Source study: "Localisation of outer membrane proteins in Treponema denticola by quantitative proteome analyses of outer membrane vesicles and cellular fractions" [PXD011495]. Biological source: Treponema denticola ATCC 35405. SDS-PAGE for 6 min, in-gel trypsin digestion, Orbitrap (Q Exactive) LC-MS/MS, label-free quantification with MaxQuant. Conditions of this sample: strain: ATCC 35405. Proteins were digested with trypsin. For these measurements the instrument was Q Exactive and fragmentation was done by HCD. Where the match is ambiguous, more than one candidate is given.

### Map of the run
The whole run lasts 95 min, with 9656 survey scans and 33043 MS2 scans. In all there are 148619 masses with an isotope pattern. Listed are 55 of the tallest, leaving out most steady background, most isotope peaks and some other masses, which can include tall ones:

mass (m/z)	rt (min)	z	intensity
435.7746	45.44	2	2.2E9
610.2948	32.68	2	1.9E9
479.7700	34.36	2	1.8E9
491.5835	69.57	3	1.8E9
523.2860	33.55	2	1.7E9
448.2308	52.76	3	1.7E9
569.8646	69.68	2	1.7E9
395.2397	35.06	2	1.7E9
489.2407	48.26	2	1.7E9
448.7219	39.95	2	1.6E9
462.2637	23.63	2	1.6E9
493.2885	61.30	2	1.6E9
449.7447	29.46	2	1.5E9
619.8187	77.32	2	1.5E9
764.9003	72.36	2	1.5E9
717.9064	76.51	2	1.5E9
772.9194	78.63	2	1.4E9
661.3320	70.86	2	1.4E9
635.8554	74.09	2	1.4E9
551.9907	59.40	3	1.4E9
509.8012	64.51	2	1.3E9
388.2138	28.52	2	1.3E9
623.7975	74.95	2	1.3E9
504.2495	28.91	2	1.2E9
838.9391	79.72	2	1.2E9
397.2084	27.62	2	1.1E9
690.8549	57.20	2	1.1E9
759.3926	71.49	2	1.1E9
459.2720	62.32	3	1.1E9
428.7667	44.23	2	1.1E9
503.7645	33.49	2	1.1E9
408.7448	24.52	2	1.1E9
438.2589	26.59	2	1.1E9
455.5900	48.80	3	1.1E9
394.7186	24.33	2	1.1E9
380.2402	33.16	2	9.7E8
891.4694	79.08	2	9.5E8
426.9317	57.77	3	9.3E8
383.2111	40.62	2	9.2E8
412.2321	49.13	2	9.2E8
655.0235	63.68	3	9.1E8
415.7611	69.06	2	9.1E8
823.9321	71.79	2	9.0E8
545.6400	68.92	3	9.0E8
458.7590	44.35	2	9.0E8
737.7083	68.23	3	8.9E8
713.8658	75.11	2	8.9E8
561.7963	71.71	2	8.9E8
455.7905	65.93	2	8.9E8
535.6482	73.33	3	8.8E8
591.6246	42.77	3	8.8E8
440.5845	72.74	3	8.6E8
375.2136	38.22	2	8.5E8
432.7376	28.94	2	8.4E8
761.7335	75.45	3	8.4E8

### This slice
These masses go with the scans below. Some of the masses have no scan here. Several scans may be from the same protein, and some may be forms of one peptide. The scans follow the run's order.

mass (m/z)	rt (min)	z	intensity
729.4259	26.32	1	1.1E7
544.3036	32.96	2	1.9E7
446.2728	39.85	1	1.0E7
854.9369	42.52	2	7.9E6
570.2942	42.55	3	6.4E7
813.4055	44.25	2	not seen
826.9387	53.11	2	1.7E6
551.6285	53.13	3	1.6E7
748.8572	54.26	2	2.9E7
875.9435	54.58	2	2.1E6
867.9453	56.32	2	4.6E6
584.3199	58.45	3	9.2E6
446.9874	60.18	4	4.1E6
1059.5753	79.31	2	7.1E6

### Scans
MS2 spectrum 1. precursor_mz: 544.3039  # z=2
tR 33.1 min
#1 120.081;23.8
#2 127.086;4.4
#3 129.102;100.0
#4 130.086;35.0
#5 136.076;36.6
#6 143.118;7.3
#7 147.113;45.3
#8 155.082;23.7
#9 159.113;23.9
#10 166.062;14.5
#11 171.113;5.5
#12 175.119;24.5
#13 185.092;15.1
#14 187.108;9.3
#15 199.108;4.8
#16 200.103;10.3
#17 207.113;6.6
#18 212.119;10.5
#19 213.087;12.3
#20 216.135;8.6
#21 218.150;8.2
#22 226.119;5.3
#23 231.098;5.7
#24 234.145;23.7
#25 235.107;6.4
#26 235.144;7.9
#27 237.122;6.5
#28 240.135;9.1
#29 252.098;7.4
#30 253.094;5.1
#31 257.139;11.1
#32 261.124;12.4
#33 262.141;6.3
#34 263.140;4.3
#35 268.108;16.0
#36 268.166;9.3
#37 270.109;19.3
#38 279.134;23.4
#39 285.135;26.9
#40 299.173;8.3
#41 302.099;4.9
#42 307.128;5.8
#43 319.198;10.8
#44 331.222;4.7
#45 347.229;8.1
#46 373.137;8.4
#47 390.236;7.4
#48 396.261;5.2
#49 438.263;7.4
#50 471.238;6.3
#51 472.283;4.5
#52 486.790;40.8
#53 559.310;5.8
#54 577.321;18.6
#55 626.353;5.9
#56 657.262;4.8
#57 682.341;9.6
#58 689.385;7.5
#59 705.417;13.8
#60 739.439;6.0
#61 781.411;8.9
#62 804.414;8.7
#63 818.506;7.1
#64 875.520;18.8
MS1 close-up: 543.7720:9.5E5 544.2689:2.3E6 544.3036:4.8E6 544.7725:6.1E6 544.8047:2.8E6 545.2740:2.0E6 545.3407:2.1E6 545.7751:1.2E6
Top candidate: DPGLKTELSK
Confidence: firm, 99%
Source protein: Trypsin domain/PDZ domain protein (TDE_2300, Q73KB9)
Peak annotations:
#1 120.081;23.8 = ?
#2 127.086;4.4 = ?
#3 129.102;100.0 = y1-H2O
#4 130.086;35.0 = y1-NH3
#5 136.076;36.6 = ?
#6 143.118;7.3 = ?
#7 147.113;45.3 = y1
#8 155.082;23.7 = ?
#9 159.113;23.9 = ?
#10 166.062;14.5 = ?
#11 171.113;5.5 = ?
#12 175.119;24.5 = ?
#13 185.092;15.1 = a2
#14 187.108;9.3 = ?
#15 199.108;4.8 = ?
#16 200.103;10.3 = ?
#17 207.113;6.6 = ?
#18 212.119;10.5 = ?
#19 213.087;12.3 = b2
#20 216.135;8.6 = y2-H2O
#21 218.150;8.2 = ?
#22 226.119;5.3 = ?
#23 231.098;5.7 = ?
#24 234.145;23.7 = y2
#25 235.107;6.4 = ?
#26 235.144;7.9 = ?
#27 237.122;6.5 = ?
#28 240.135;9.1 = ?
#29 252.098;7.4 = b3-H2O
#30 253.094;5.1 = ?
#31 257.139;11.1 = ?
#32 261.124;12.4 = ?
#33 262.141;6.3 = ?
#34 263.140;4.3 = ?
#35 268.108;16.0 = ?
#36 268.166;9.3 = int(PGL)
#37 270.109;19.3 = b3
#38 279.134;23.4 = ?
#39 285.135;26.9 = ?
#40 299.173;8.3 = ?
#41 302.099;4.9 = ?
#42 307.128;5.8 = ?
#43 319.198;10.8 = ?
#44 331.222;4.7 = ?
#45 347.229;8.1 = y3
#46 373.137;8.4 = ?
#47 390.236;7.4 = ?
#48 396.261;5.2 = int(PGLK)
#49 438.263;7.4 = y8^2+
#50 471.238;6.3 = ?
#51 472.283;4.5 = ?
#52 486.790;40.8 = y9^2+
#53 559.310;5.8 = y5-H2O
#54 577.321;18.6 = y5
#55 626.353;5.9 = int(PGLKTE)
#56 657.262;4.8 = ?
#57 682.341;9.6 = ?
#58 689.385;7.5 = ?
#59 705.417;13.8 = y6
#60 739.439;6.0 = ?
#61 781.411;8.9 = ?
#62 804.414;8.7 = ?
#63 818.506;7.1 = y7
#64 875.520;18.8 = y8

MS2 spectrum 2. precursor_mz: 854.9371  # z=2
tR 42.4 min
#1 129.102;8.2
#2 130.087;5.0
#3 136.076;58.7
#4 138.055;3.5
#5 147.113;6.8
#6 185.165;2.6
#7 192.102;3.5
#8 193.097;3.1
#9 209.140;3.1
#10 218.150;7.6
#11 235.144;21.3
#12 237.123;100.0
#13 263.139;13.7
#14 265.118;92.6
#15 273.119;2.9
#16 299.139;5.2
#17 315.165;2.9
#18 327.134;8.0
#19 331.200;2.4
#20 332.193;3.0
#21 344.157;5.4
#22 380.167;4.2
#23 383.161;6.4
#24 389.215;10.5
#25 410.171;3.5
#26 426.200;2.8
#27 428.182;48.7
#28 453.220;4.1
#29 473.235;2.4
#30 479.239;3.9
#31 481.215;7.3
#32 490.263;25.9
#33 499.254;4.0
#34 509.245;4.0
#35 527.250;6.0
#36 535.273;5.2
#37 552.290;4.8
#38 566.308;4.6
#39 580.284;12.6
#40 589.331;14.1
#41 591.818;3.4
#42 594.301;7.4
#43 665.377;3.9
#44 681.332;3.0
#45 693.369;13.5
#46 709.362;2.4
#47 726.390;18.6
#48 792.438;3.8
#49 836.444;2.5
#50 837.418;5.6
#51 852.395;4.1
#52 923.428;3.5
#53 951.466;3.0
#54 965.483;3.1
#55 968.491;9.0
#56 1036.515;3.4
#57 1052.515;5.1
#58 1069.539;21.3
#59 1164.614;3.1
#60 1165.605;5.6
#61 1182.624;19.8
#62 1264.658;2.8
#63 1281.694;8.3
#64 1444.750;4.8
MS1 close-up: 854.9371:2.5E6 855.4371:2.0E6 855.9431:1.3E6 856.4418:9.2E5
Top candidate: TYYVLTNQHVTGNAK
Confidence: firm, 99%
Source protein: Trypsin domain/PDZ domain protein (TDE_2300, Q73KB9)
Peak annotations:
#1 129.102;8.2 = y1-H2O
#2 130.087;5.0 = y1-NH3
#3 136.076;58.7 = imm. Y
#4 138.055;3.5 = ?
#5 147.113;6.8 = y1
#6 185.165;2.6 = ?
#7 192.102;3.5 = ?
#8 193.097;3.1 = ?
#9 209.140;3.1 = ?
#10 218.150;7.6 = y2
#11 235.144;21.3 = int(YV-CO)
#12 237.123;100.0 = a2
#13 263.139;13.7 = int(YV)
#14 265.118;92.6 = b2
#15 273.119;2.9 = int(TGN)
#16 299.139;5.2 = int(YY-CO)
#17 315.165;2.9 = y3-NH3
#18 327.134;8.0 = int(YY)
#19 331.200;2.4 = ?
#20 332.193;3.0 = y3
#21 344.157;5.4 = int(TNQ)
#22 380.167;4.2 = int(NQH)
#23 383.161;6.4 = ?
#24 389.215;10.5 = y4
#25 410.171;3.5 = b3-H2O
#26 426.200;2.8 = int(YYV)
#27 428.182;48.7 = b3
#28 453.220;4.1 = ?
#29 473.235;2.4 = y5-NH3
#30 479.239;3.9 = int(NQHV)
#31 481.215;7.3 = int(TNQH)
#32 490.263;25.9 = y5
#33 499.254;4.0 = a4
#34 509.245;4.0 = b4-H2O
#35 527.250;6.0 = b4
#36 535.273;5.2 = y10^2+
#37 552.290;4.8 = ?
#38 566.308;4.6 = ?
#39 580.284;12.6 = ?
#40 589.331;14.1 = y6
#41 591.818;3.4 = y11^2+
#42 594.301;7.4 = ?
#43 665.377;3.9 = ?
#44 681.332;3.0 = ?
#45 693.369;13.5 = ?
#46 709.362;2.4 = y7-NH3
#47 726.390;18.6 = y7
#48 792.438;3.8 = ?
#49 836.444;2.5 = y8-H2O
#50 837.418;5.6 = b7-H2O
#51 852.395;4.1 = ?
#52 923.428;3.5 = ?
#53 951.466;3.0 = y9-NH3
#54 965.483;3.1 = b8-H2O
#55 968.491;9.0 = y9
#56 1036.515;3.4 = ?
#57 1052.515;5.1 = y10-NH3
#58 1069.539;21.3 = y10
#59 1164.614;3.1 = y11-H2O
#60 1165.605;5.6 = y11-NH3
#61 1182.624;19.8 = y11
#62 1264.658;2.8 = y12-NH3
#63 1281.694;8.3 = y12
#64 1444.750;4.8 = y13

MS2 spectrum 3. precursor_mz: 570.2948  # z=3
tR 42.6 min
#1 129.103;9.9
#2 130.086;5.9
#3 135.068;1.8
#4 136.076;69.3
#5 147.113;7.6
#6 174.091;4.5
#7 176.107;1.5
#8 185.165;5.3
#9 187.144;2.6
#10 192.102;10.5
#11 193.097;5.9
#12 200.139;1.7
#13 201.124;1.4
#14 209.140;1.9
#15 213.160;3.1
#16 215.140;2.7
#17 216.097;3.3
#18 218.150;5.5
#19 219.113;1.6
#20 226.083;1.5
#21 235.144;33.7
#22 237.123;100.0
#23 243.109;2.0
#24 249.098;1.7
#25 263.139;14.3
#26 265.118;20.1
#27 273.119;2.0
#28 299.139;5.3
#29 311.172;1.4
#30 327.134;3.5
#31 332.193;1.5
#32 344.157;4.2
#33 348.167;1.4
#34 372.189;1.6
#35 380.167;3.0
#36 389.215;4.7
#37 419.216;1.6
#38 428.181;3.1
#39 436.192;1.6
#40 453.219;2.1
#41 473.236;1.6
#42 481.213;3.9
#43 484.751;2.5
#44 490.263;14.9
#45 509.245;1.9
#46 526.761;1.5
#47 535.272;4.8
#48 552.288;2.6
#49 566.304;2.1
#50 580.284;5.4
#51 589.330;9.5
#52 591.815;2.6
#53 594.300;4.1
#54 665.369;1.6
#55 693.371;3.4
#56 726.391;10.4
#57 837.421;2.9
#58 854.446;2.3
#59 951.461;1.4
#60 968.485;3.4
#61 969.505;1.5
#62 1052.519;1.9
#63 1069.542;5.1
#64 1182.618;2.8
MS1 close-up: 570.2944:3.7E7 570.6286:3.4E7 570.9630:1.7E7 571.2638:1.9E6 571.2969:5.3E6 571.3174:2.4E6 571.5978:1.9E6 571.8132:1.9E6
The same neutral mass as scan 2, at another charge and at about the same time. Recurring here: that scan's y5, y6, y7, y9, y10, y10^2+, y11 and y11^2+.
Top candidate: TYYVLTNQHVTGNAK
Confidence: firm, 99%
Source protein: Trypsin domain/PDZ domain protein (TDE_2300, Q73KB9)
Peak annotations:
#1 129.103;9.9 = y1-H2O
#2 130.086;5.9 = y1-NH3
#3 135.068;1.8 = ?
#4 136.076;69.3 = imm. Y
#5 147.113;7.6 = y1
#6 174.091;4.5 = ?
#7 176.107;1.5 = ?
#8 185.165;5.3 = int(VL-CO)
#9 187.144;2.6 = int(LT-CO)
#10 192.102;10.5 = ?
#11 193.097;5.9 = ?
#12 200.139;1.7 = y2-H2O
#13 201.124;1.4 = y2-NH3
#14 209.140;1.9 = ?
#15 213.160;3.1 = int(VL)
#16 215.140;2.7 = int(LT)
#17 216.097;3.3 = int(TN)
#18 218.150;5.5 = y2
#19 219.113;1.6 = ?
#20 226.083;1.5 = ?
#21 235.144;33.7 = int(YV-CO)
#22 237.123;100.0 = a2
#23 243.109;2.0 = int(NQ)
#24 249.098;1.7 = ?
#25 263.139;14.3 = int(YV)
#26 265.118;20.1 = b2
#27 273.119;2.0 = int(TGN)
#28 299.139;5.3 = int(YY-CO)
#29 311.172;1.4 = ?
#30 327.134;3.5 = int(YY)
#31 332.193;1.5 = y3
#32 344.157;4.2 = int(TNQ)
#33 348.167;1.4 = ?
#34 372.189;1.6 = y4-NH3
#35 380.167;3.0 = int(NQH)
#36 389.215;4.7 = y4
#37 419.216;1.6 = y8-NH3^2+
#38 428.181;3.1 = b3
#39 436.192;1.6 = ?
#40 453.219;2.1 = ?
#41 473.236;1.6 = y5-NH3
#42 481.213;3.9 = int(TNQH)
#43 484.751;2.5 = y9^2+
#44 490.263;14.9 = y5
#45 509.245;1.9 = b4-H2O
#46 526.761;1.5 = y10-NH3^2+
#47 535.272;4.8 = y10^2+
#48 552.288;2.6 = ?
#49 566.304;2.1 = ?
#50 580.284;5.4 = ?
#51 589.330;9.5 = y6
#52 591.815;2.6 = y11^2+
#53 594.300;4.1 = ?
#54 665.369;1.6 = ?
#55 693.371;3.4 = ?
#56 726.391;10.4 = y7
#57 837.421;2.9 = b7-H2O
#58 854.446;2.3 = y8
#59 951.461;1.4 = y9-NH3
#60 968.485;3.4 = y9
#61 969.505;1.5 = ?
#62 1052.519;1.9 = y10-NH3
#63 1069.542;5.1 = y10
#64 1182.618;2.8 = y11

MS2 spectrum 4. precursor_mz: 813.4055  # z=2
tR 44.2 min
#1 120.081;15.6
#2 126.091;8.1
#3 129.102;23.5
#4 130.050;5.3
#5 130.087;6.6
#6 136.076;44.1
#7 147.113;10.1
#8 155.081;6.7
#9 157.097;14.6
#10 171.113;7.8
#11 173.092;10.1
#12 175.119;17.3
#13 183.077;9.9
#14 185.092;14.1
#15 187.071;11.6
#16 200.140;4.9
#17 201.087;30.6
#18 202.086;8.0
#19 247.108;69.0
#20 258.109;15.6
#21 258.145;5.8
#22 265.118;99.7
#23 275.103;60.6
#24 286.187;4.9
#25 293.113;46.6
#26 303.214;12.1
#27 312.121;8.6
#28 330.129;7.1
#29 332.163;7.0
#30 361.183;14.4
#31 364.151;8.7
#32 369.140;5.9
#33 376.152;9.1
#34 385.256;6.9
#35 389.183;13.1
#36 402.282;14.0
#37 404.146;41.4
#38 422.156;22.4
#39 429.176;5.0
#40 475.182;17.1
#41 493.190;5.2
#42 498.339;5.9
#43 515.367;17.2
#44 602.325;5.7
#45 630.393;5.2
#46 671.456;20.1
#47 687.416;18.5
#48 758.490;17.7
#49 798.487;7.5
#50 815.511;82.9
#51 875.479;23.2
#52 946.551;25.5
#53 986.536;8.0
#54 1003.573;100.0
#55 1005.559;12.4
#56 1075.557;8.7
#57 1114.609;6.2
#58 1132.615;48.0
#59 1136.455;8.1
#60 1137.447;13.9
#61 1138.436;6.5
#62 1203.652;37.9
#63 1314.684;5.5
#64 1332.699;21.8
Top candidate: EYEAEGMGSGVIVRK selected as M+1
Confidence: firm, 99%
Source protein: Trypsin domain/PDZ domain protein (TDE_2300, Q73KB9)
Peak annotations:
#1 120.081;15.6 = ?
#2 126.091;8.1 = ?
#3 129.102;23.5 = y1-H2O
#4 130.050;5.3 = ?
#5 130.087;6.6 = y1-NH3
#6 136.076;44.1 = imm. Y
#7 147.113;10.1 = y1
#8 155.081;6.7 = ?
#9 157.097;14.6 = int(GV)
#10 171.113;7.8 = ?
#11 173.092;10.1 = int(EA-CO)
#12 175.119;17.3 = ?
#13 183.077;9.9 = int(EA-H2O)
#14 185.092;14.1 = ?
#15 187.071;11.6 = int(EG)
#16 200.140;4.9 = ?
#17 201.087;30.6 = int(EA)
#18 202.086;8.0 = ?
#19 247.108;69.0 = ?
#20 258.109;15.6 = int(AEG)
#21 258.145;5.8 = ?
#22 265.118;99.7 = a2
#23 275.103;60.6 = b2-H2O
#24 286.187;4.9 = y2-NH3
#25 293.113;46.6 = b2
#26 303.214;12.1 = y2
#27 312.121;8.6 = int(EAE-H2O)
#28 330.129;7.1 = int(EAE)
#29 332.163;7.0 = ?
#30 361.183;14.4 = ?
#31 364.151;8.7 = int(YEA)
#32 369.140;5.9 = ?
#33 376.152;9.1 = ?
#34 385.256;6.9 = y3-NH3
#35 389.183;13.1 = ?
#36 402.282;14.0 = y3
#37 404.146;41.4 = b3-H2O
#38 422.156;22.4 = b3
#39 429.176;5.0 = ?
#40 475.182;17.1 = b4-H2O
#41 493.190;5.2 = b4
#42 498.339;5.9 = y4-NH3
#43 515.367;17.2 = y4
#44 602.325;5.7 = y12^2+
#45 630.393;5.2 = ?
#46 671.456;20.1 = y6
#47 687.416;18.5 = ?
#48 758.490;17.7 = y7
#49 798.487;7.5 = y8-NH3
#50 815.511;82.9 = y8
#51 875.479;23.2 = ?
#52 946.551;25.5 = y9
#53 986.536;8.0 = ?
#54 1003.573;100.0 = y10
#55 1005.559;12.4 = ?
#56 1075.557;8.7 = ?
#57 1114.609;6.2 = y11-H2O
#58 1132.615;48.0 = y11
#59 1136.455;8.1 = ?
#60 1137.447;13.9 = ?
#61 1138.436;6.5 = ?
#62 1203.652;37.9 = y12
#63 1314.684;5.5 = y13-H2O
#64 1332.699;21.8 = y13

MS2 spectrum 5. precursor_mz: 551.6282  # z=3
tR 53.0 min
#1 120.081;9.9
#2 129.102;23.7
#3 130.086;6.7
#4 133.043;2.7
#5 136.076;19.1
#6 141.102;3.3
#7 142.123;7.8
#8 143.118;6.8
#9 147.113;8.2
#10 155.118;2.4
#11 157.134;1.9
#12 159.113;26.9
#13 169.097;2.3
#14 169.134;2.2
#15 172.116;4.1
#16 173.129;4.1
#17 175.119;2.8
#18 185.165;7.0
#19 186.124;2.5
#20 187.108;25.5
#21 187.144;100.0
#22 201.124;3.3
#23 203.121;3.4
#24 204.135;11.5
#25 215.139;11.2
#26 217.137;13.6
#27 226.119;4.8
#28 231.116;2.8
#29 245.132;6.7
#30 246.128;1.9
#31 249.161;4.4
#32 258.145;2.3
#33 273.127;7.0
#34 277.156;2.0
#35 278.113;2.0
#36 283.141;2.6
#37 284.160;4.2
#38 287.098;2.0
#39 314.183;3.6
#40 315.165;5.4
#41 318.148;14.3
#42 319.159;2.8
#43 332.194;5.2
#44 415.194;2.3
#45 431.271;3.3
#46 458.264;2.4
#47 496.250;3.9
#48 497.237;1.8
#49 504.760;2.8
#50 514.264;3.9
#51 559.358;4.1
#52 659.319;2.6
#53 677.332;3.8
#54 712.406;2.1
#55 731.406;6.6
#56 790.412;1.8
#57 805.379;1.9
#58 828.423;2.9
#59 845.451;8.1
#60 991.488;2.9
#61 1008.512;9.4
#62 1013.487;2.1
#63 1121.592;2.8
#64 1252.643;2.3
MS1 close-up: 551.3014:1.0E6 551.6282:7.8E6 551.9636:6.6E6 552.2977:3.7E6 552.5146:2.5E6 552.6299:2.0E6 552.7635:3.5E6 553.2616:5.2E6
Top candidate: TISVMLYNGDKVQGK
Confidence: firm, 99%
Source protein: Trypsin domain/PDZ domain protein (TDE_2300, Q73KB9)
Peak annotations:
#1 120.081;9.9 = ?
#2 129.102;23.7 = y1-H2O
#3 130.086;6.7 = y1-NH3
#4 133.043;2.7 = ?
#5 136.076;19.1 = imm. Y
#6 141.102;3.3 = ?
#7 142.123;7.8 = ?
#8 143.118;6.8 = ?
#9 147.113;8.2 = y1
#10 155.118;2.4 = ?
#11 157.134;1.9 = ?
#12 159.113;26.9 = ?
#13 169.097;2.3 = ?
#14 169.134;2.2 = ?
#15 172.116;4.1 = ?
#16 173.129;4.1 = int(IS-CO)
#17 175.119;2.8 = ?
#18 185.165;7.0 = ?
#19 186.124;2.5 = y2-H2O
#20 187.108;25.5 = y2-NH3
#21 187.144;100.0 = a2
#22 201.124;3.3 = int(IS)
#23 203.121;3.4 = int(VM-CO)
#24 204.135;11.5 = y2
#25 215.139;11.2 = b2
#26 217.137;13.6 = int(ML-CO)
#27 226.119;4.8 = ?
#28 231.116;2.8 = int(VM)
#29 245.132;6.7 = int(ML)
#30 246.128;1.9 = ?
#31 249.161;4.4 = int(LY-CO)
#32 258.145;2.3 = ?
#33 273.127;7.0 = ?
#34 277.156;2.0 = int(LY)
#35 278.113;2.0 = int(YN)
#36 283.141;2.6 = ?
#37 284.160;4.2 = b3-H2O
#38 287.098;2.0 = int(NGD)
#39 314.183;3.6 = y3-H2O
#40 315.165;5.4 = y3-NH3
#41 318.148;14.3 = int(SVM)
#42 319.159;2.8 = ?
#43 332.194;5.2 = y3
#44 415.194;2.3 = int(NGDK)
#45 431.271;3.3 = ?
#46 458.264;2.4 = ?
#47 496.250;3.9 = y9-NH3^2+
#48 497.237;1.8 = ?
#49 504.760;2.8 = y9^2+
#50 514.264;3.9 = ?
#51 559.358;4.1 = y5
#52 659.319;2.6 = ?
#53 677.332;3.8 = ?
#54 712.406;2.1 = ?
#55 731.406;6.6 = y7
#56 790.412;1.8 = b7-H2O
#57 805.379;1.9 = ?
#58 828.423;2.9 = y8-NH3
#59 845.451;8.1 = y8
#60 991.488;2.9 = y9-NH3
#61 1008.512;9.4 = y9
#62 1013.487;2.1 = ?
#63 1121.592;2.8 = y10
#64 1252.643;2.3 = y11

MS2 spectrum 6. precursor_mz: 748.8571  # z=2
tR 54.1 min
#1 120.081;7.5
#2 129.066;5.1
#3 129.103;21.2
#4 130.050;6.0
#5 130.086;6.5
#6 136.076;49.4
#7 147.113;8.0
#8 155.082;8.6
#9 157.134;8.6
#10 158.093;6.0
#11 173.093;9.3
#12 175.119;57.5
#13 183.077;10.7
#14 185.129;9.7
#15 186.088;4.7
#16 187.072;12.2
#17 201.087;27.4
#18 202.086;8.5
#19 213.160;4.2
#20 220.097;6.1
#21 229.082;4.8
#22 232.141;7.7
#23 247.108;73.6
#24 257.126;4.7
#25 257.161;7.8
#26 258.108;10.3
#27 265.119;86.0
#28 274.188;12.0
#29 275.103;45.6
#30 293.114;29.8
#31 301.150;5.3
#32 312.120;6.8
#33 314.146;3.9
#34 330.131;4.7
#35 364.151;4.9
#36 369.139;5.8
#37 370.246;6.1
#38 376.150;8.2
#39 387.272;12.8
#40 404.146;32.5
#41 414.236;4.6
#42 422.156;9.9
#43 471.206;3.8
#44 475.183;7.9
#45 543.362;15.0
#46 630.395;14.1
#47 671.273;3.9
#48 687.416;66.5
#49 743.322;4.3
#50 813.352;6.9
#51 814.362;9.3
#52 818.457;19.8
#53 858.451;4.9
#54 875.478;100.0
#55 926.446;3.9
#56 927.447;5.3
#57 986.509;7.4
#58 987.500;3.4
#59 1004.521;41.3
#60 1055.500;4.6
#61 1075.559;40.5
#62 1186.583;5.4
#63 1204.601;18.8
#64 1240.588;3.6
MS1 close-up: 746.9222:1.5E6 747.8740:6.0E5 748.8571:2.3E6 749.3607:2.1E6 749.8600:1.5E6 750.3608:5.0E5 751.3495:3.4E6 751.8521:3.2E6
Top candidate: EYEAEGMGSGVIVR
Confidence: firm, 99%
Source protein: Trypsin domain/PDZ domain protein (TDE_2300, Q73KB9)
Peak annotations:
#1 120.081;7.5 = ?
#2 129.066;5.1 = ?
#3 129.103;21.2 = ?
#4 130.050;6.0 = ?
#5 130.086;6.5 = ?
#6 136.076;49.4 = imm. Y
#7 147.113;8.0 = ?
#8 155.082;8.6 = ?
#9 157.134;8.6 = ?
#10 158.093;6.0 = y1-NH3
#11 173.093;9.3 = int(EA-CO)
#12 175.119;57.5 = y1
#13 183.077;10.7 = int(EA-H2O)
#14 185.129;9.7 = ?
#15 186.088;4.7 = ?
#16 187.072;12.2 = int(EG)
#17 201.087;27.4 = int(EA)
#18 202.086;8.5 = ?
#19 213.160;4.2 = int(VI)
#20 220.097;6.1 = ?
#21 229.082;4.8 = ?
#22 232.141;7.7 = ?
#23 247.108;73.6 = ?
#24 257.126;4.7 = ?
#25 257.161;7.8 = y2-NH3
#26 258.108;10.3 = int(AEG)
#27 265.119;86.0 = a2
#28 274.188;12.0 = y2
#29 275.103;45.6 = b2-H2O
#30 293.114;29.8 = b2
#31 301.150;5.3 = int(GSGV)
#32 312.120;6.8 = int(EAE-H2O)
#33 314.146;3.9 = ?
#34 330.131;4.7 = int(EAE)
#35 364.151;4.9 = int(YEA)
#36 369.139;5.8 = ?
#37 370.246;6.1 = y3-NH3
#38 376.150;8.2 = ?
#39 387.272;12.8 = y3
#40 404.146;32.5 = b3-H2O
#41 414.236;4.6 = ?
#42 422.156;9.9 = b3
#43 471.206;3.8 = ?
#44 475.183;7.9 = b4-H2O
#45 543.362;15.0 = y5
#46 630.395;14.1 = y6
#47 671.273;3.9 = ?
#48 687.416;66.5 = y7
#49 743.322;4.3 = ?
#50 813.352;6.9 = ?
#51 814.362;9.3 = ?
#52 818.457;19.8 = y8
#53 858.451;4.9 = y9-NH3
#54 875.478;100.0 = y9
#55 926.446;3.9 = ?
#56 927.447;5.3 = ?
#57 986.509;7.4 = y10-H2O
#58 987.500;3.4 = y10-NH3
#59 1004.521;41.3 = y10
#60 1055.500;4.6 = ?
#61 1075.559;40.5 = y11
#62 1186.583;5.4 = y12-H2O
#63 1204.601;18.8 = y12
#64 1240.588;3.6 = ?

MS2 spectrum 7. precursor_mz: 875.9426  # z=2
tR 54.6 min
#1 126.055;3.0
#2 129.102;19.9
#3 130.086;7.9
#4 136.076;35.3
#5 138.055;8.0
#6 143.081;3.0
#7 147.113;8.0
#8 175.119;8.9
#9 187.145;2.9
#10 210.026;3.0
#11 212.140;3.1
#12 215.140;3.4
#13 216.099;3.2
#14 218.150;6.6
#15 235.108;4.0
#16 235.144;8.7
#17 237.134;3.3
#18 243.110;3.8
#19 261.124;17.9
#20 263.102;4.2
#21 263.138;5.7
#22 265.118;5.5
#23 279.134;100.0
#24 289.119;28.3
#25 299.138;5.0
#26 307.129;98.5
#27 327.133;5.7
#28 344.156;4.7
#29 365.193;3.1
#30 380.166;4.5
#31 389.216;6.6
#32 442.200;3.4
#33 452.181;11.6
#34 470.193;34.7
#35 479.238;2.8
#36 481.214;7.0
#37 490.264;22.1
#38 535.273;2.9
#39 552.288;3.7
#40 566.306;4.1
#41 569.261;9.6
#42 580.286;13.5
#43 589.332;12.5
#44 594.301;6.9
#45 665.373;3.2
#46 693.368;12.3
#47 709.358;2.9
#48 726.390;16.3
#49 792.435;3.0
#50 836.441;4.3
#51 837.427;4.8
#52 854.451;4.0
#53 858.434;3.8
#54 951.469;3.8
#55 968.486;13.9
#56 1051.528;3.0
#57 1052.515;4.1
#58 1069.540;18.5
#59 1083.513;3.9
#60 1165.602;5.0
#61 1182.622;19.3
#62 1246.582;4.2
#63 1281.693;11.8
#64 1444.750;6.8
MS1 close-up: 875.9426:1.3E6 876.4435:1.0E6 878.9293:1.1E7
Relative to scan 3, the neutral mass is about 42.01 Da heavier. The peaks in common include that scan's y5, y6, y7, y8, y9, y10, y10^2+ and y11. Shifted by that mass: that scan's b2 to 307.129, b3 to 470.193.
Top candidate: (ac)-TYYVLTNQHVTGNAK
Confidence: good, 85%
Source protein: Trypsin domain/PDZ domain protein (TDE_2300, Q73KB9)
Peak annotations:
#1 126.055;3.0 = ?
#2 129.102;19.9 = y1-H2O
#3 130.086;7.9 = y1-NH3
#4 136.076;35.3 = imm. Y
#5 138.055;8.0 = ?
#6 143.081;3.0 = ?
#7 147.113;8.0 = y1
#8 175.119;8.9 = ?
#9 187.145;2.9 = int(LT-CO)
#10 210.026;3.0 = ?
#11 212.140;3.1 = ?
#12 215.140;3.4 = int(LT)
#13 216.099;3.2 = int(TN)
#14 218.150;6.6 = y2
#15 235.108;4.0 = ?
#16 235.144;8.7 = int(YV-CO)
#17 237.134;3.3 = int(HV)
#18 243.110;3.8 = int(NQ)
#19 261.124;17.9 = ?
#20 263.102;4.2 = ?
#21 263.138;5.7 = int(YV)
#22 265.118;5.5 = ?
#23 279.134;100.0 = a2
#24 289.119;28.3 = b2-H2O
#25 299.138;5.0 = int(YY-CO)
#26 307.129;98.5 = b2
#27 327.133;5.7 = int(YY)
#28 344.156;4.7 = int(TNQ)
#29 365.193;3.1 = int(QHV)
#30 380.166;4.5 = int(NQH)
#31 389.216;6.6 = y4
#32 442.200;3.4 = a3
#33 452.181;11.6 = b3-H2O
#34 470.193;34.7 = b3
#35 479.238;2.8 = int(NQHV)
#36 481.214;7.0 = int(TNQH)
#37 490.264;22.1 = y5
#38 535.273;2.9 = y10^2+
#39 552.288;3.7 = ?
#40 566.306;4.1 = ?
#41 569.261;9.6 = b4
#42 580.286;13.5 = ?
#43 589.332;12.5 = y6
#44 594.301;6.9 = ?
#45 665.373;3.2 = ?
#46 693.368;12.3 = ?
#47 709.358;2.9 = y7-NH3
#48 726.390;16.3 = y7
#49 792.435;3.0 = ?
#50 836.441;4.3 = y8-H2O
#51 837.427;4.8 = y8-NH3
#52 854.451;4.0 = y8
#53 858.434;3.8 = ?
#54 951.469;3.8 = y9-NH3
#55 968.486;13.9 = y9
#56 1051.528;3.0 = y10-H2O
#57 1052.515;4.1 = y10-NH3
#58 1069.540;18.5 = y10
#59 1083.513;3.9 = ?
#60 1165.602;5.0 = y11-NH3
#61 1182.622;19.3 = y11
#62 1246.582;4.2 = ?
#63 1281.693;11.8 = y12
#64 1444.750;6.8 = y13

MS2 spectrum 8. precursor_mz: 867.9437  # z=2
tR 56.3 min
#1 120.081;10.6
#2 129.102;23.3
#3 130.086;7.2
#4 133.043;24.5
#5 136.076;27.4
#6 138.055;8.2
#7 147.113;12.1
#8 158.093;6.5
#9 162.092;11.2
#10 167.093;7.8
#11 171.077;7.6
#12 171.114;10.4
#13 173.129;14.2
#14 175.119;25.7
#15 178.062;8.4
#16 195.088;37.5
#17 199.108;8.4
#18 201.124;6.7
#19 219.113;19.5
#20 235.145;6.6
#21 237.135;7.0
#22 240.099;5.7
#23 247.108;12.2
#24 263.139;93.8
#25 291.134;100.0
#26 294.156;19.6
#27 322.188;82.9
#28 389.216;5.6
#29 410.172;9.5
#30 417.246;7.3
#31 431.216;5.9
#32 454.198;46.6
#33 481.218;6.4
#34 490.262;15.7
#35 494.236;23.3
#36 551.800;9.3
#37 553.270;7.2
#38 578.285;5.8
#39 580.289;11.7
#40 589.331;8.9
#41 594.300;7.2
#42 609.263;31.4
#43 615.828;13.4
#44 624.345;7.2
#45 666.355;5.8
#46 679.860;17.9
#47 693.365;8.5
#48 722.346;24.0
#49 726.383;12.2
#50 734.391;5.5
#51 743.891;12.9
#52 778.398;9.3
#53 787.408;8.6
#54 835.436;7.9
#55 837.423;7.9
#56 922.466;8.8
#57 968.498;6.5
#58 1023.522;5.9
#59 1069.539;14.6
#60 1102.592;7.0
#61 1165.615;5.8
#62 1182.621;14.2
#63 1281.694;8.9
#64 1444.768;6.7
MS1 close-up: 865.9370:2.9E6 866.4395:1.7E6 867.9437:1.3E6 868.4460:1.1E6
Compared with scan 3, this peptide measures about 26.01 Da heavier. The peaks in common include scan 3's y1, y4, y5, y6, y7, y9, y10 and y11. Shifted by that mass: that scan's b2 to 291.134, b3 to 454.198.
Top candidate: (+26)-TYYVLTNQHVTGNAK
Confidence: fair, 80%
Source protein: Trypsin domain/PDZ domain protein (TDE_2300, Q73KB9), if the peptide is right
Peak annotations:
#1 120.081;10.6 = ?
#2 129.102;23.3 = y1-H2O
#3 130.086;7.2 = y1-NH3
#4 133.043;24.5 = ?
#5 136.076;27.4 = imm. Y
#6 138.055;8.2 = ?
#7 147.113;12.1 = y1
#8 158.093;6.5 = ?
#9 162.092;11.2 = ?
#10 167.093;7.8 = ?
#11 171.077;7.6 = ?
#12 171.114;10.4 = ?
#13 173.129;14.2 = ?
#14 175.119;25.7 = ?
#15 178.062;8.4 = ?
#16 195.088;37.5 = ?
#17 199.108;8.4 = ?
#18 201.124;6.7 = y2-NH3
#19 219.113;19.5 = ?
#20 235.145;6.6 = ?
#21 237.135;7.0 = int(HV)
#22 240.099;5.7 = ?
#23 247.108;12.2 = ?
#24 263.139;93.8 = a2
#25 291.134;100.0 = b2
#26 294.156;19.6 = ?
#27 322.188;82.9 = ?
#28 389.216;5.6 = y4
#29 410.172;9.5 = ?
#30 417.246;7.3 = ?
#31 431.216;5.9 = ?
#32 454.198;46.6 = b3
#33 481.218;6.4 = int(TNQH)
#34 490.262;15.7 = y5
#35 494.236;23.3 = ?
#36 551.800;9.3 = ?
#37 553.270;7.2 = b4
#38 578.285;5.8 = ?
#39 580.289;11.7 = ?
#40 589.331;8.9 = y6
#41 594.300;7.2 = ?
#42 609.263;31.4 = ?
#43 615.828;13.4 = ?
#44 624.345;7.2 = ?
#45 666.355;5.8 = b5
#46 679.860;17.9 = ?
#47 693.365;8.5 = ?
#48 722.346;24.0 = ?
#49 726.383;12.2 = y7
#50 734.391;5.5 = ?
#51 743.891;12.9 = ?
#52 778.398;9.3 = ?
#53 787.408;8.6 = ?
#54 835.436;7.9 = ?
#55 837.423;7.9 = y8-NH3
#56 922.466;8.8 = ?
#57 968.498;6.5 = y9
#58 1023.522;5.9 = ?
#59 1069.539;14.6 = y10
#60 1102.592;7.0 = ?
#61 1165.615;5.8 = ?
#62 1182.621;14.2 = y11
#63 1281.694;8.9 = y12
#64 1444.768;6.7 = y13

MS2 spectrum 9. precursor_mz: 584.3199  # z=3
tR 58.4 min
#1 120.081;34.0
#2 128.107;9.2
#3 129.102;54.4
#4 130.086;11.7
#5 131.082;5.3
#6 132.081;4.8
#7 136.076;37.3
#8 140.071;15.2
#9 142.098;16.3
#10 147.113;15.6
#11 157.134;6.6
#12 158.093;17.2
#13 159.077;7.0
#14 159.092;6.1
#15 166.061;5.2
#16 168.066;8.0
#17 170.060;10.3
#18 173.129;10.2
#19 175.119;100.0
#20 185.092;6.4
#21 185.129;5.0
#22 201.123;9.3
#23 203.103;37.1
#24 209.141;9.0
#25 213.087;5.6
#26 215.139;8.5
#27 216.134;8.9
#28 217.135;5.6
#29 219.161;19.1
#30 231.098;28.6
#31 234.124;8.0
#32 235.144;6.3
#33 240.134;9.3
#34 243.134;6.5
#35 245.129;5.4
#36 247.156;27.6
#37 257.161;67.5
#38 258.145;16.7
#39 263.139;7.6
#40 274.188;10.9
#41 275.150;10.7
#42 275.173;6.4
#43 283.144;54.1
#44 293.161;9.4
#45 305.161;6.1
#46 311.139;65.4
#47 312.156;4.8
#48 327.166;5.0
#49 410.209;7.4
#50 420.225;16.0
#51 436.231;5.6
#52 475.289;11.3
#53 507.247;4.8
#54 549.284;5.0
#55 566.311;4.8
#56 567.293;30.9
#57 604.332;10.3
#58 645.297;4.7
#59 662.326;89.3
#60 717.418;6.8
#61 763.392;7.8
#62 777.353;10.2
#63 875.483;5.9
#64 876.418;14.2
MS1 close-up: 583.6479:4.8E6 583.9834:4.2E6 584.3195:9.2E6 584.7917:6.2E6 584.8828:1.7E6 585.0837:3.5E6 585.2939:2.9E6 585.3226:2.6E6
Top candidate: TELSKESVSALESLQK selected as M+2
Confidence: good, 90%
Source protein: Trypsin domain/PDZ domain protein (TDE_2300, Q73KB9)
Peak annotations:
#1 120.081;34.0 = ?
#2 128.107;9.2 = ?
#3 129.102;54.4 = y1-H2O
#4 130.086;11.7 = y1-NH3
#5 131.082;5.3 = ?
#6 132.081;4.8 = ?
#7 136.076;37.3 = ?
#8 140.071;15.2 = ?
#9 142.098;16.3 = ?
#10 147.113;15.6 = y1
#11 157.134;6.6 = ?
#12 158.093;17.2 = ?
#13 159.077;7.0 = ?
#14 159.092;6.1 = ?
#15 166.061;5.2 = ?
#16 168.066;8.0 = ?
#17 170.060;10.3 = ?
#18 173.129;10.2 = ?
#19 175.119;100.0 = ?
#20 185.092;6.4 = ?
#21 185.129;5.0 = ?
#22 201.123;9.3 = ?
#23 203.103;37.1 = a2
#24 209.141;9.0 = ?
#25 213.087;5.6 = b2-H2O
#26 215.139;8.5 = ?
#27 216.134;8.9 = ?
#28 217.135;5.6 = ?
#29 219.161;19.1 = ?
#30 231.098;28.6 = b2
#31 234.124;8.0 = ?
#32 235.144;6.3 = ?
#33 240.134;9.3 = ?
#34 243.134;6.5 = ?
#35 245.129;5.4 = ?
#36 247.156;27.6 = ?
#37 257.161;67.5 = y2-H2O
#38 258.145;16.7 = y2-NH3
#39 263.139;7.6 = ?
#40 274.188;10.9 = ?
#41 275.150;10.7 = ?
#42 275.173;6.4 = y2
#43 283.144;54.1 = ?
#44 293.161;9.4 = ?
#45 305.161;6.1 = ?
#46 311.139;65.4 = ?
#47 312.156;4.8 = ?
#48 327.166;5.0 = ?
#49 410.209;7.4 = ?
#50 420.225;16.0 = ?
#51 436.231;5.6 = ?
#52 475.289;11.3 = y4
#53 507.247;4.8 = ?
#54 549.284;5.0 = ?
#55 566.311;4.8 = ?
#56 567.293;30.9 = ?
#57 604.332;10.3 = y5
#58 645.297;4.7 = ?
#59 662.326;89.3 = ?
#60 717.418;6.8 = y6
#61 763.392;7.8 = ?
#62 777.353;10.2 = ?
#63 875.483;5.9 = y8
#64 876.418;14.2 = ?

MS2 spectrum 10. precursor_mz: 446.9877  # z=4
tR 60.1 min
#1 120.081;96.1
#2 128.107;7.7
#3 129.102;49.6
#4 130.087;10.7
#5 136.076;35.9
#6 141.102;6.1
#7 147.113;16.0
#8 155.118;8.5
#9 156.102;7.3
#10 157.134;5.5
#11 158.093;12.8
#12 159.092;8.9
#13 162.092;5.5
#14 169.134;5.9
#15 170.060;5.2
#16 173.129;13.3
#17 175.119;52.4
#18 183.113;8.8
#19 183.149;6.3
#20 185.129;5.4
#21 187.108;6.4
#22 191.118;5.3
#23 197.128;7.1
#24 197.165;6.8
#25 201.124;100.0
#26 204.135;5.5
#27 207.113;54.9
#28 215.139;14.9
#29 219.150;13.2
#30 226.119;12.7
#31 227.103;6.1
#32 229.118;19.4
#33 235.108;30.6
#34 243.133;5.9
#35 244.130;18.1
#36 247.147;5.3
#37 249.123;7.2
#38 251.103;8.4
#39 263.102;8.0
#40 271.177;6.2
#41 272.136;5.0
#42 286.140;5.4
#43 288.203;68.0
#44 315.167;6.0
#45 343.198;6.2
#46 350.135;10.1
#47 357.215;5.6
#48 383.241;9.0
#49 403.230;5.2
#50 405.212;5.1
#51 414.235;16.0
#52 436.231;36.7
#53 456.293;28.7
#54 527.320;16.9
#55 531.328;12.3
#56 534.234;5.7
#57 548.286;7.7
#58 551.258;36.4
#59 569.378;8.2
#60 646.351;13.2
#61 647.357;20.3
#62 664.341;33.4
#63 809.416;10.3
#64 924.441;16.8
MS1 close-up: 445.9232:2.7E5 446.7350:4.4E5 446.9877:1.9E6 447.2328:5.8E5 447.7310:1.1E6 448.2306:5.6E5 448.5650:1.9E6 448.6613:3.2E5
Top candidate: KDVALVSFDYDKDLR selected as M+1
Confidence: firm, 99%
Source protein: Trypsin domain/PDZ domain protein (TDE_2300, Q73KB9)
Peak annotations:
#1 120.081;96.1 = imm. F
#2 128.107;7.7 = ?
#3 129.102;49.6 = ?
#4 130.087;10.7 = ?
#5 136.076;35.9 = imm. Y
#6 141.102;6.1 = ?
#7 147.113;16.0 = ?
#8 155.118;8.5 = ?
#9 156.102;7.3 = ?
#10 157.134;5.5 = ?
#11 158.093;12.8 = y1-NH3
#12 159.092;8.9 = ?
#13 162.092;5.5 = ?
#14 169.134;5.9 = ?
#15 170.060;5.2 = ?
#16 173.129;13.3 = ?
#17 175.119;52.4 = y1
#18 183.113;8.8 = ?
#19 183.149;6.3 = ?
#20 185.129;5.4 = ?
#21 187.108;6.4 = ?
#22 191.118;5.3 = ?
#23 197.128;7.1 = ?
#24 197.165;6.8 = ?
#25 201.124;100.0 = ?
#26 204.135;5.5 = ?
#27 207.113;54.9 = ?
#28 215.139;14.9 = ?
#29 219.150;13.2 = ?
#30 226.119;12.7 = b2-H2O
#31 227.103;6.1 = b2-NH3
#32 229.118;19.4 = ?
#33 235.108;30.6 = ?
#34 243.133;5.9 = ?
#35 244.130;18.1 = b2
#36 247.147;5.3 = ?
#37 249.123;7.2 = ?
#38 251.103;8.4 = ?
#39 263.102;8.0 = ?
#40 271.177;6.2 = y2-NH3
#41 272.136;5.0 = ?
#42 286.140;5.4 = int(DVA)
#43 288.203;68.0 = y2
#44 315.167;6.0 = y5-NH3^2+
#45 343.198;6.2 = b3
#46 350.135;10.1 = int(SFD)
#47 357.215;5.6 = b7^2+
#48 383.241;9.0 = ?
#49 403.230;5.2 = y3
#50 405.212;5.1 = y6^2+
#51 414.235;16.0 = b4
#52 436.231;36.7 = ?
#53 456.293;28.7 = ?
#54 527.320;16.9 = b5
#55 531.328;12.3 = y4
#56 534.234;5.7 = ?
#57 548.286;7.7 = ?
#58 551.258;36.4 = ?
#59 569.378;8.2 = ?
#60 646.351;13.2 = y5
#61 647.357;20.3 = y5 M+1
#62 664.341;33.4 = ?
#63 809.416;10.3 = y6
#64 924.441;16.8 = y7

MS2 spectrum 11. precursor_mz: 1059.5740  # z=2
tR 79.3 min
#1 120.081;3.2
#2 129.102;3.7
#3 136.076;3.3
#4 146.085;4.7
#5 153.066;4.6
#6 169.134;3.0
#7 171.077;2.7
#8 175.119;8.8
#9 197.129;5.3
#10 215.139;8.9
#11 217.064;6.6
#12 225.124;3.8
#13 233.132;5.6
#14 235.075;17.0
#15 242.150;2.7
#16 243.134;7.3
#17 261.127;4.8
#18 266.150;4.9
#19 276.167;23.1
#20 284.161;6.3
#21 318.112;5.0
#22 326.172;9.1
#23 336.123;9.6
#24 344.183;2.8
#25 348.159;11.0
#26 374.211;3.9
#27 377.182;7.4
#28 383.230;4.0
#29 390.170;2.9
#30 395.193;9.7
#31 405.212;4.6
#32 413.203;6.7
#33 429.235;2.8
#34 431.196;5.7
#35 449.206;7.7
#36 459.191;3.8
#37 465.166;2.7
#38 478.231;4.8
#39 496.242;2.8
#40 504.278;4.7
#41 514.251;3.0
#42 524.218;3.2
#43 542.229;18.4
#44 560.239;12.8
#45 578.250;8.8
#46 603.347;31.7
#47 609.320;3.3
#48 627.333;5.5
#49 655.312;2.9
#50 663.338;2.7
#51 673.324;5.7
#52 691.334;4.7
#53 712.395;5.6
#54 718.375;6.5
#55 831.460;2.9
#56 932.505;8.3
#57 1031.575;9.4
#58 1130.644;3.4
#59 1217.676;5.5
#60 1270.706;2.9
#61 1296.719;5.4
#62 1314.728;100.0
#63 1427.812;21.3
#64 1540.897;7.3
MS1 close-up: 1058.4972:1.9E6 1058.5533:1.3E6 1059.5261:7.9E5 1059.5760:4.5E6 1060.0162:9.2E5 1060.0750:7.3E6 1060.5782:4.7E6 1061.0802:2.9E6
Top candidate: ELTSM(ox)ILPSVVTLDVVETR
Confidence: firm, 99%
Source protein: Trypsin domain/PDZ domain protein (TDE_2300, Q73KB9)
Peak annotations:
#1 120.081;3.2 = ?
#2 129.102;3.7 = ?
#3 136.076;3.3 = ?
#4 146.085;4.7 = ?
#5 153.066;4.6 = ?
#6 169.134;3.0 = ?
#7 171.077;2.7 = ?
#8 175.119;8.8 = y1
#9 197.129;5.3 = ?
#10 215.139;8.9 = a2
#11 217.064;6.6 = int(SM(ox)-H2O)
#12 225.124;3.8 = b2-H2O
#13 233.132;5.6 = int(M(ox)I-CO)
#14 235.075;17.0 = int(SM(ox))
#15 242.150;2.7 = ?
#16 243.134;7.3 = b2
#17 261.127;4.8 = int(M(ox)I)
#18 266.150;4.9 = int(PSV-H2O)
#19 276.167;23.1 = y2
#20 284.161;6.3 = int(PSV)
#21 318.112;5.0 = int(TSM(ox)-H2O)
#22 326.172;9.1 = b3-H2O
#23 336.123;9.6 = int(TSM(ox))
#24 344.183;2.8 = b3
#25 348.159;11.0 = int(SM(ox)I)
#26 374.211;3.9 = int(M(ox)IL)
#27 377.182;7.4 = ?
#28 383.230;4.0 = int(PSVV)
#29 390.170;2.9 = ?
#30 395.193;9.7 = ?
#31 405.212;4.6 = y3
#32 413.203;6.7 = b4-H2O
#33 429.235;2.8 = int(VTLD)
#34 431.196;5.7 = ?
#35 449.206;7.7 = int(LTSM(ox))
#36 459.191;3.8 = ?
#37 465.166;2.7 = ?
#38 478.231;4.8 = ?
#39 496.242;2.8 = ?
#40 504.278;4.7 = y4
#41 514.251;3.0 = b5-CH4SO
#42 524.218;3.2 = ?
#43 542.229;18.4 = ?
#44 560.239;12.8 = b5-H2O
#45 578.250;8.8 = b5
#46 603.347;31.7 = y5
#47 609.320;3.3 = ?
#48 627.333;5.5 = b6-CH4SO
#49 655.312;2.9 = ?
#50 663.338;2.7 = a6
#51 673.324;5.7 = b6-H2O
#52 691.334;4.7 = b6
#53 712.395;5.6 = ?
#54 718.375;6.5 = y6
#55 831.460;2.9 = y7
#56 932.505;8.3 = y8
#57 1031.575;9.4 = y9
#58 1130.644;3.4 = y10
#59 1217.676;5.5 = y11
#60 1270.706;2.9 = ?
#61 1296.719;5.4 = y12-H2O
#62 1314.728;100.0 = y12
#63 1427.812;21.3 = y13
#64 1540.897;7.3 = y14

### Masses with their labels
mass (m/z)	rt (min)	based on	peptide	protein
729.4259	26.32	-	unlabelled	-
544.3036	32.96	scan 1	DPGLKTELSK	Trypsin domain/PDZ domain protein (Q73KB9)
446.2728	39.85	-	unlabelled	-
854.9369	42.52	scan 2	TYYVLTNQHVTGNAK	Trypsin domain/PDZ domain protein (Q73KB9)
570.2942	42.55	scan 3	TYYVLTNQHVTGNAK	Trypsin domain/PDZ domain protein (Q73KB9)
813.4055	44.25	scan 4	EYEAEGMGSGVIVRK selected as M+1	Trypsin domain/PDZ domain protein (Q73KB9)
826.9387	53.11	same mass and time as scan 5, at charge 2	TISVMLYNGDKVQGK	Trypsin domain/PDZ domain protein (Q73KB9)
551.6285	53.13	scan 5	TISVMLYNGDKVQGK	Trypsin domain/PDZ domain protein (Q73KB9)
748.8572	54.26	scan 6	EYEAEGMGSGVIVR	Trypsin domain/PDZ domain protein (Q73KB9)
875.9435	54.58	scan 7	(ac)-TYYVLTNQHVTGNAK	Trypsin domain/PDZ domain protein (Q73KB9)
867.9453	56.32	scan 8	(+26)-TYYVLTNQHVTGNAK (uncertain)	Trypsin domain/PDZ domain protein (Q73KB9), if the peptide is right
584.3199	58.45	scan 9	TELSKESVSALESLQK selected as M+2	Trypsin domain/PDZ domain protein (Q73KB9)
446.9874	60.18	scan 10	KDVALVSFDYDKDLR selected as M+1	Trypsin domain/PDZ domain protein (Q73KB9)
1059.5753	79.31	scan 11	ELTSM(ox)ILPSVVTLDVVETR	Trypsin domain/PDZ domain protein (Q73KB9)

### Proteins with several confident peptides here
- Scans 1, 2, 3, 4, 5, 6, 7, 9, 10 and 11: 8 peptides of Trypsin domain/PDZ domain protein (TDE_2300, Q73KB9). These scans cover residues 42-62, 66-84, 112-126, 130-159 and 167-181 of its 493 residues. Scan 8 may belong here too.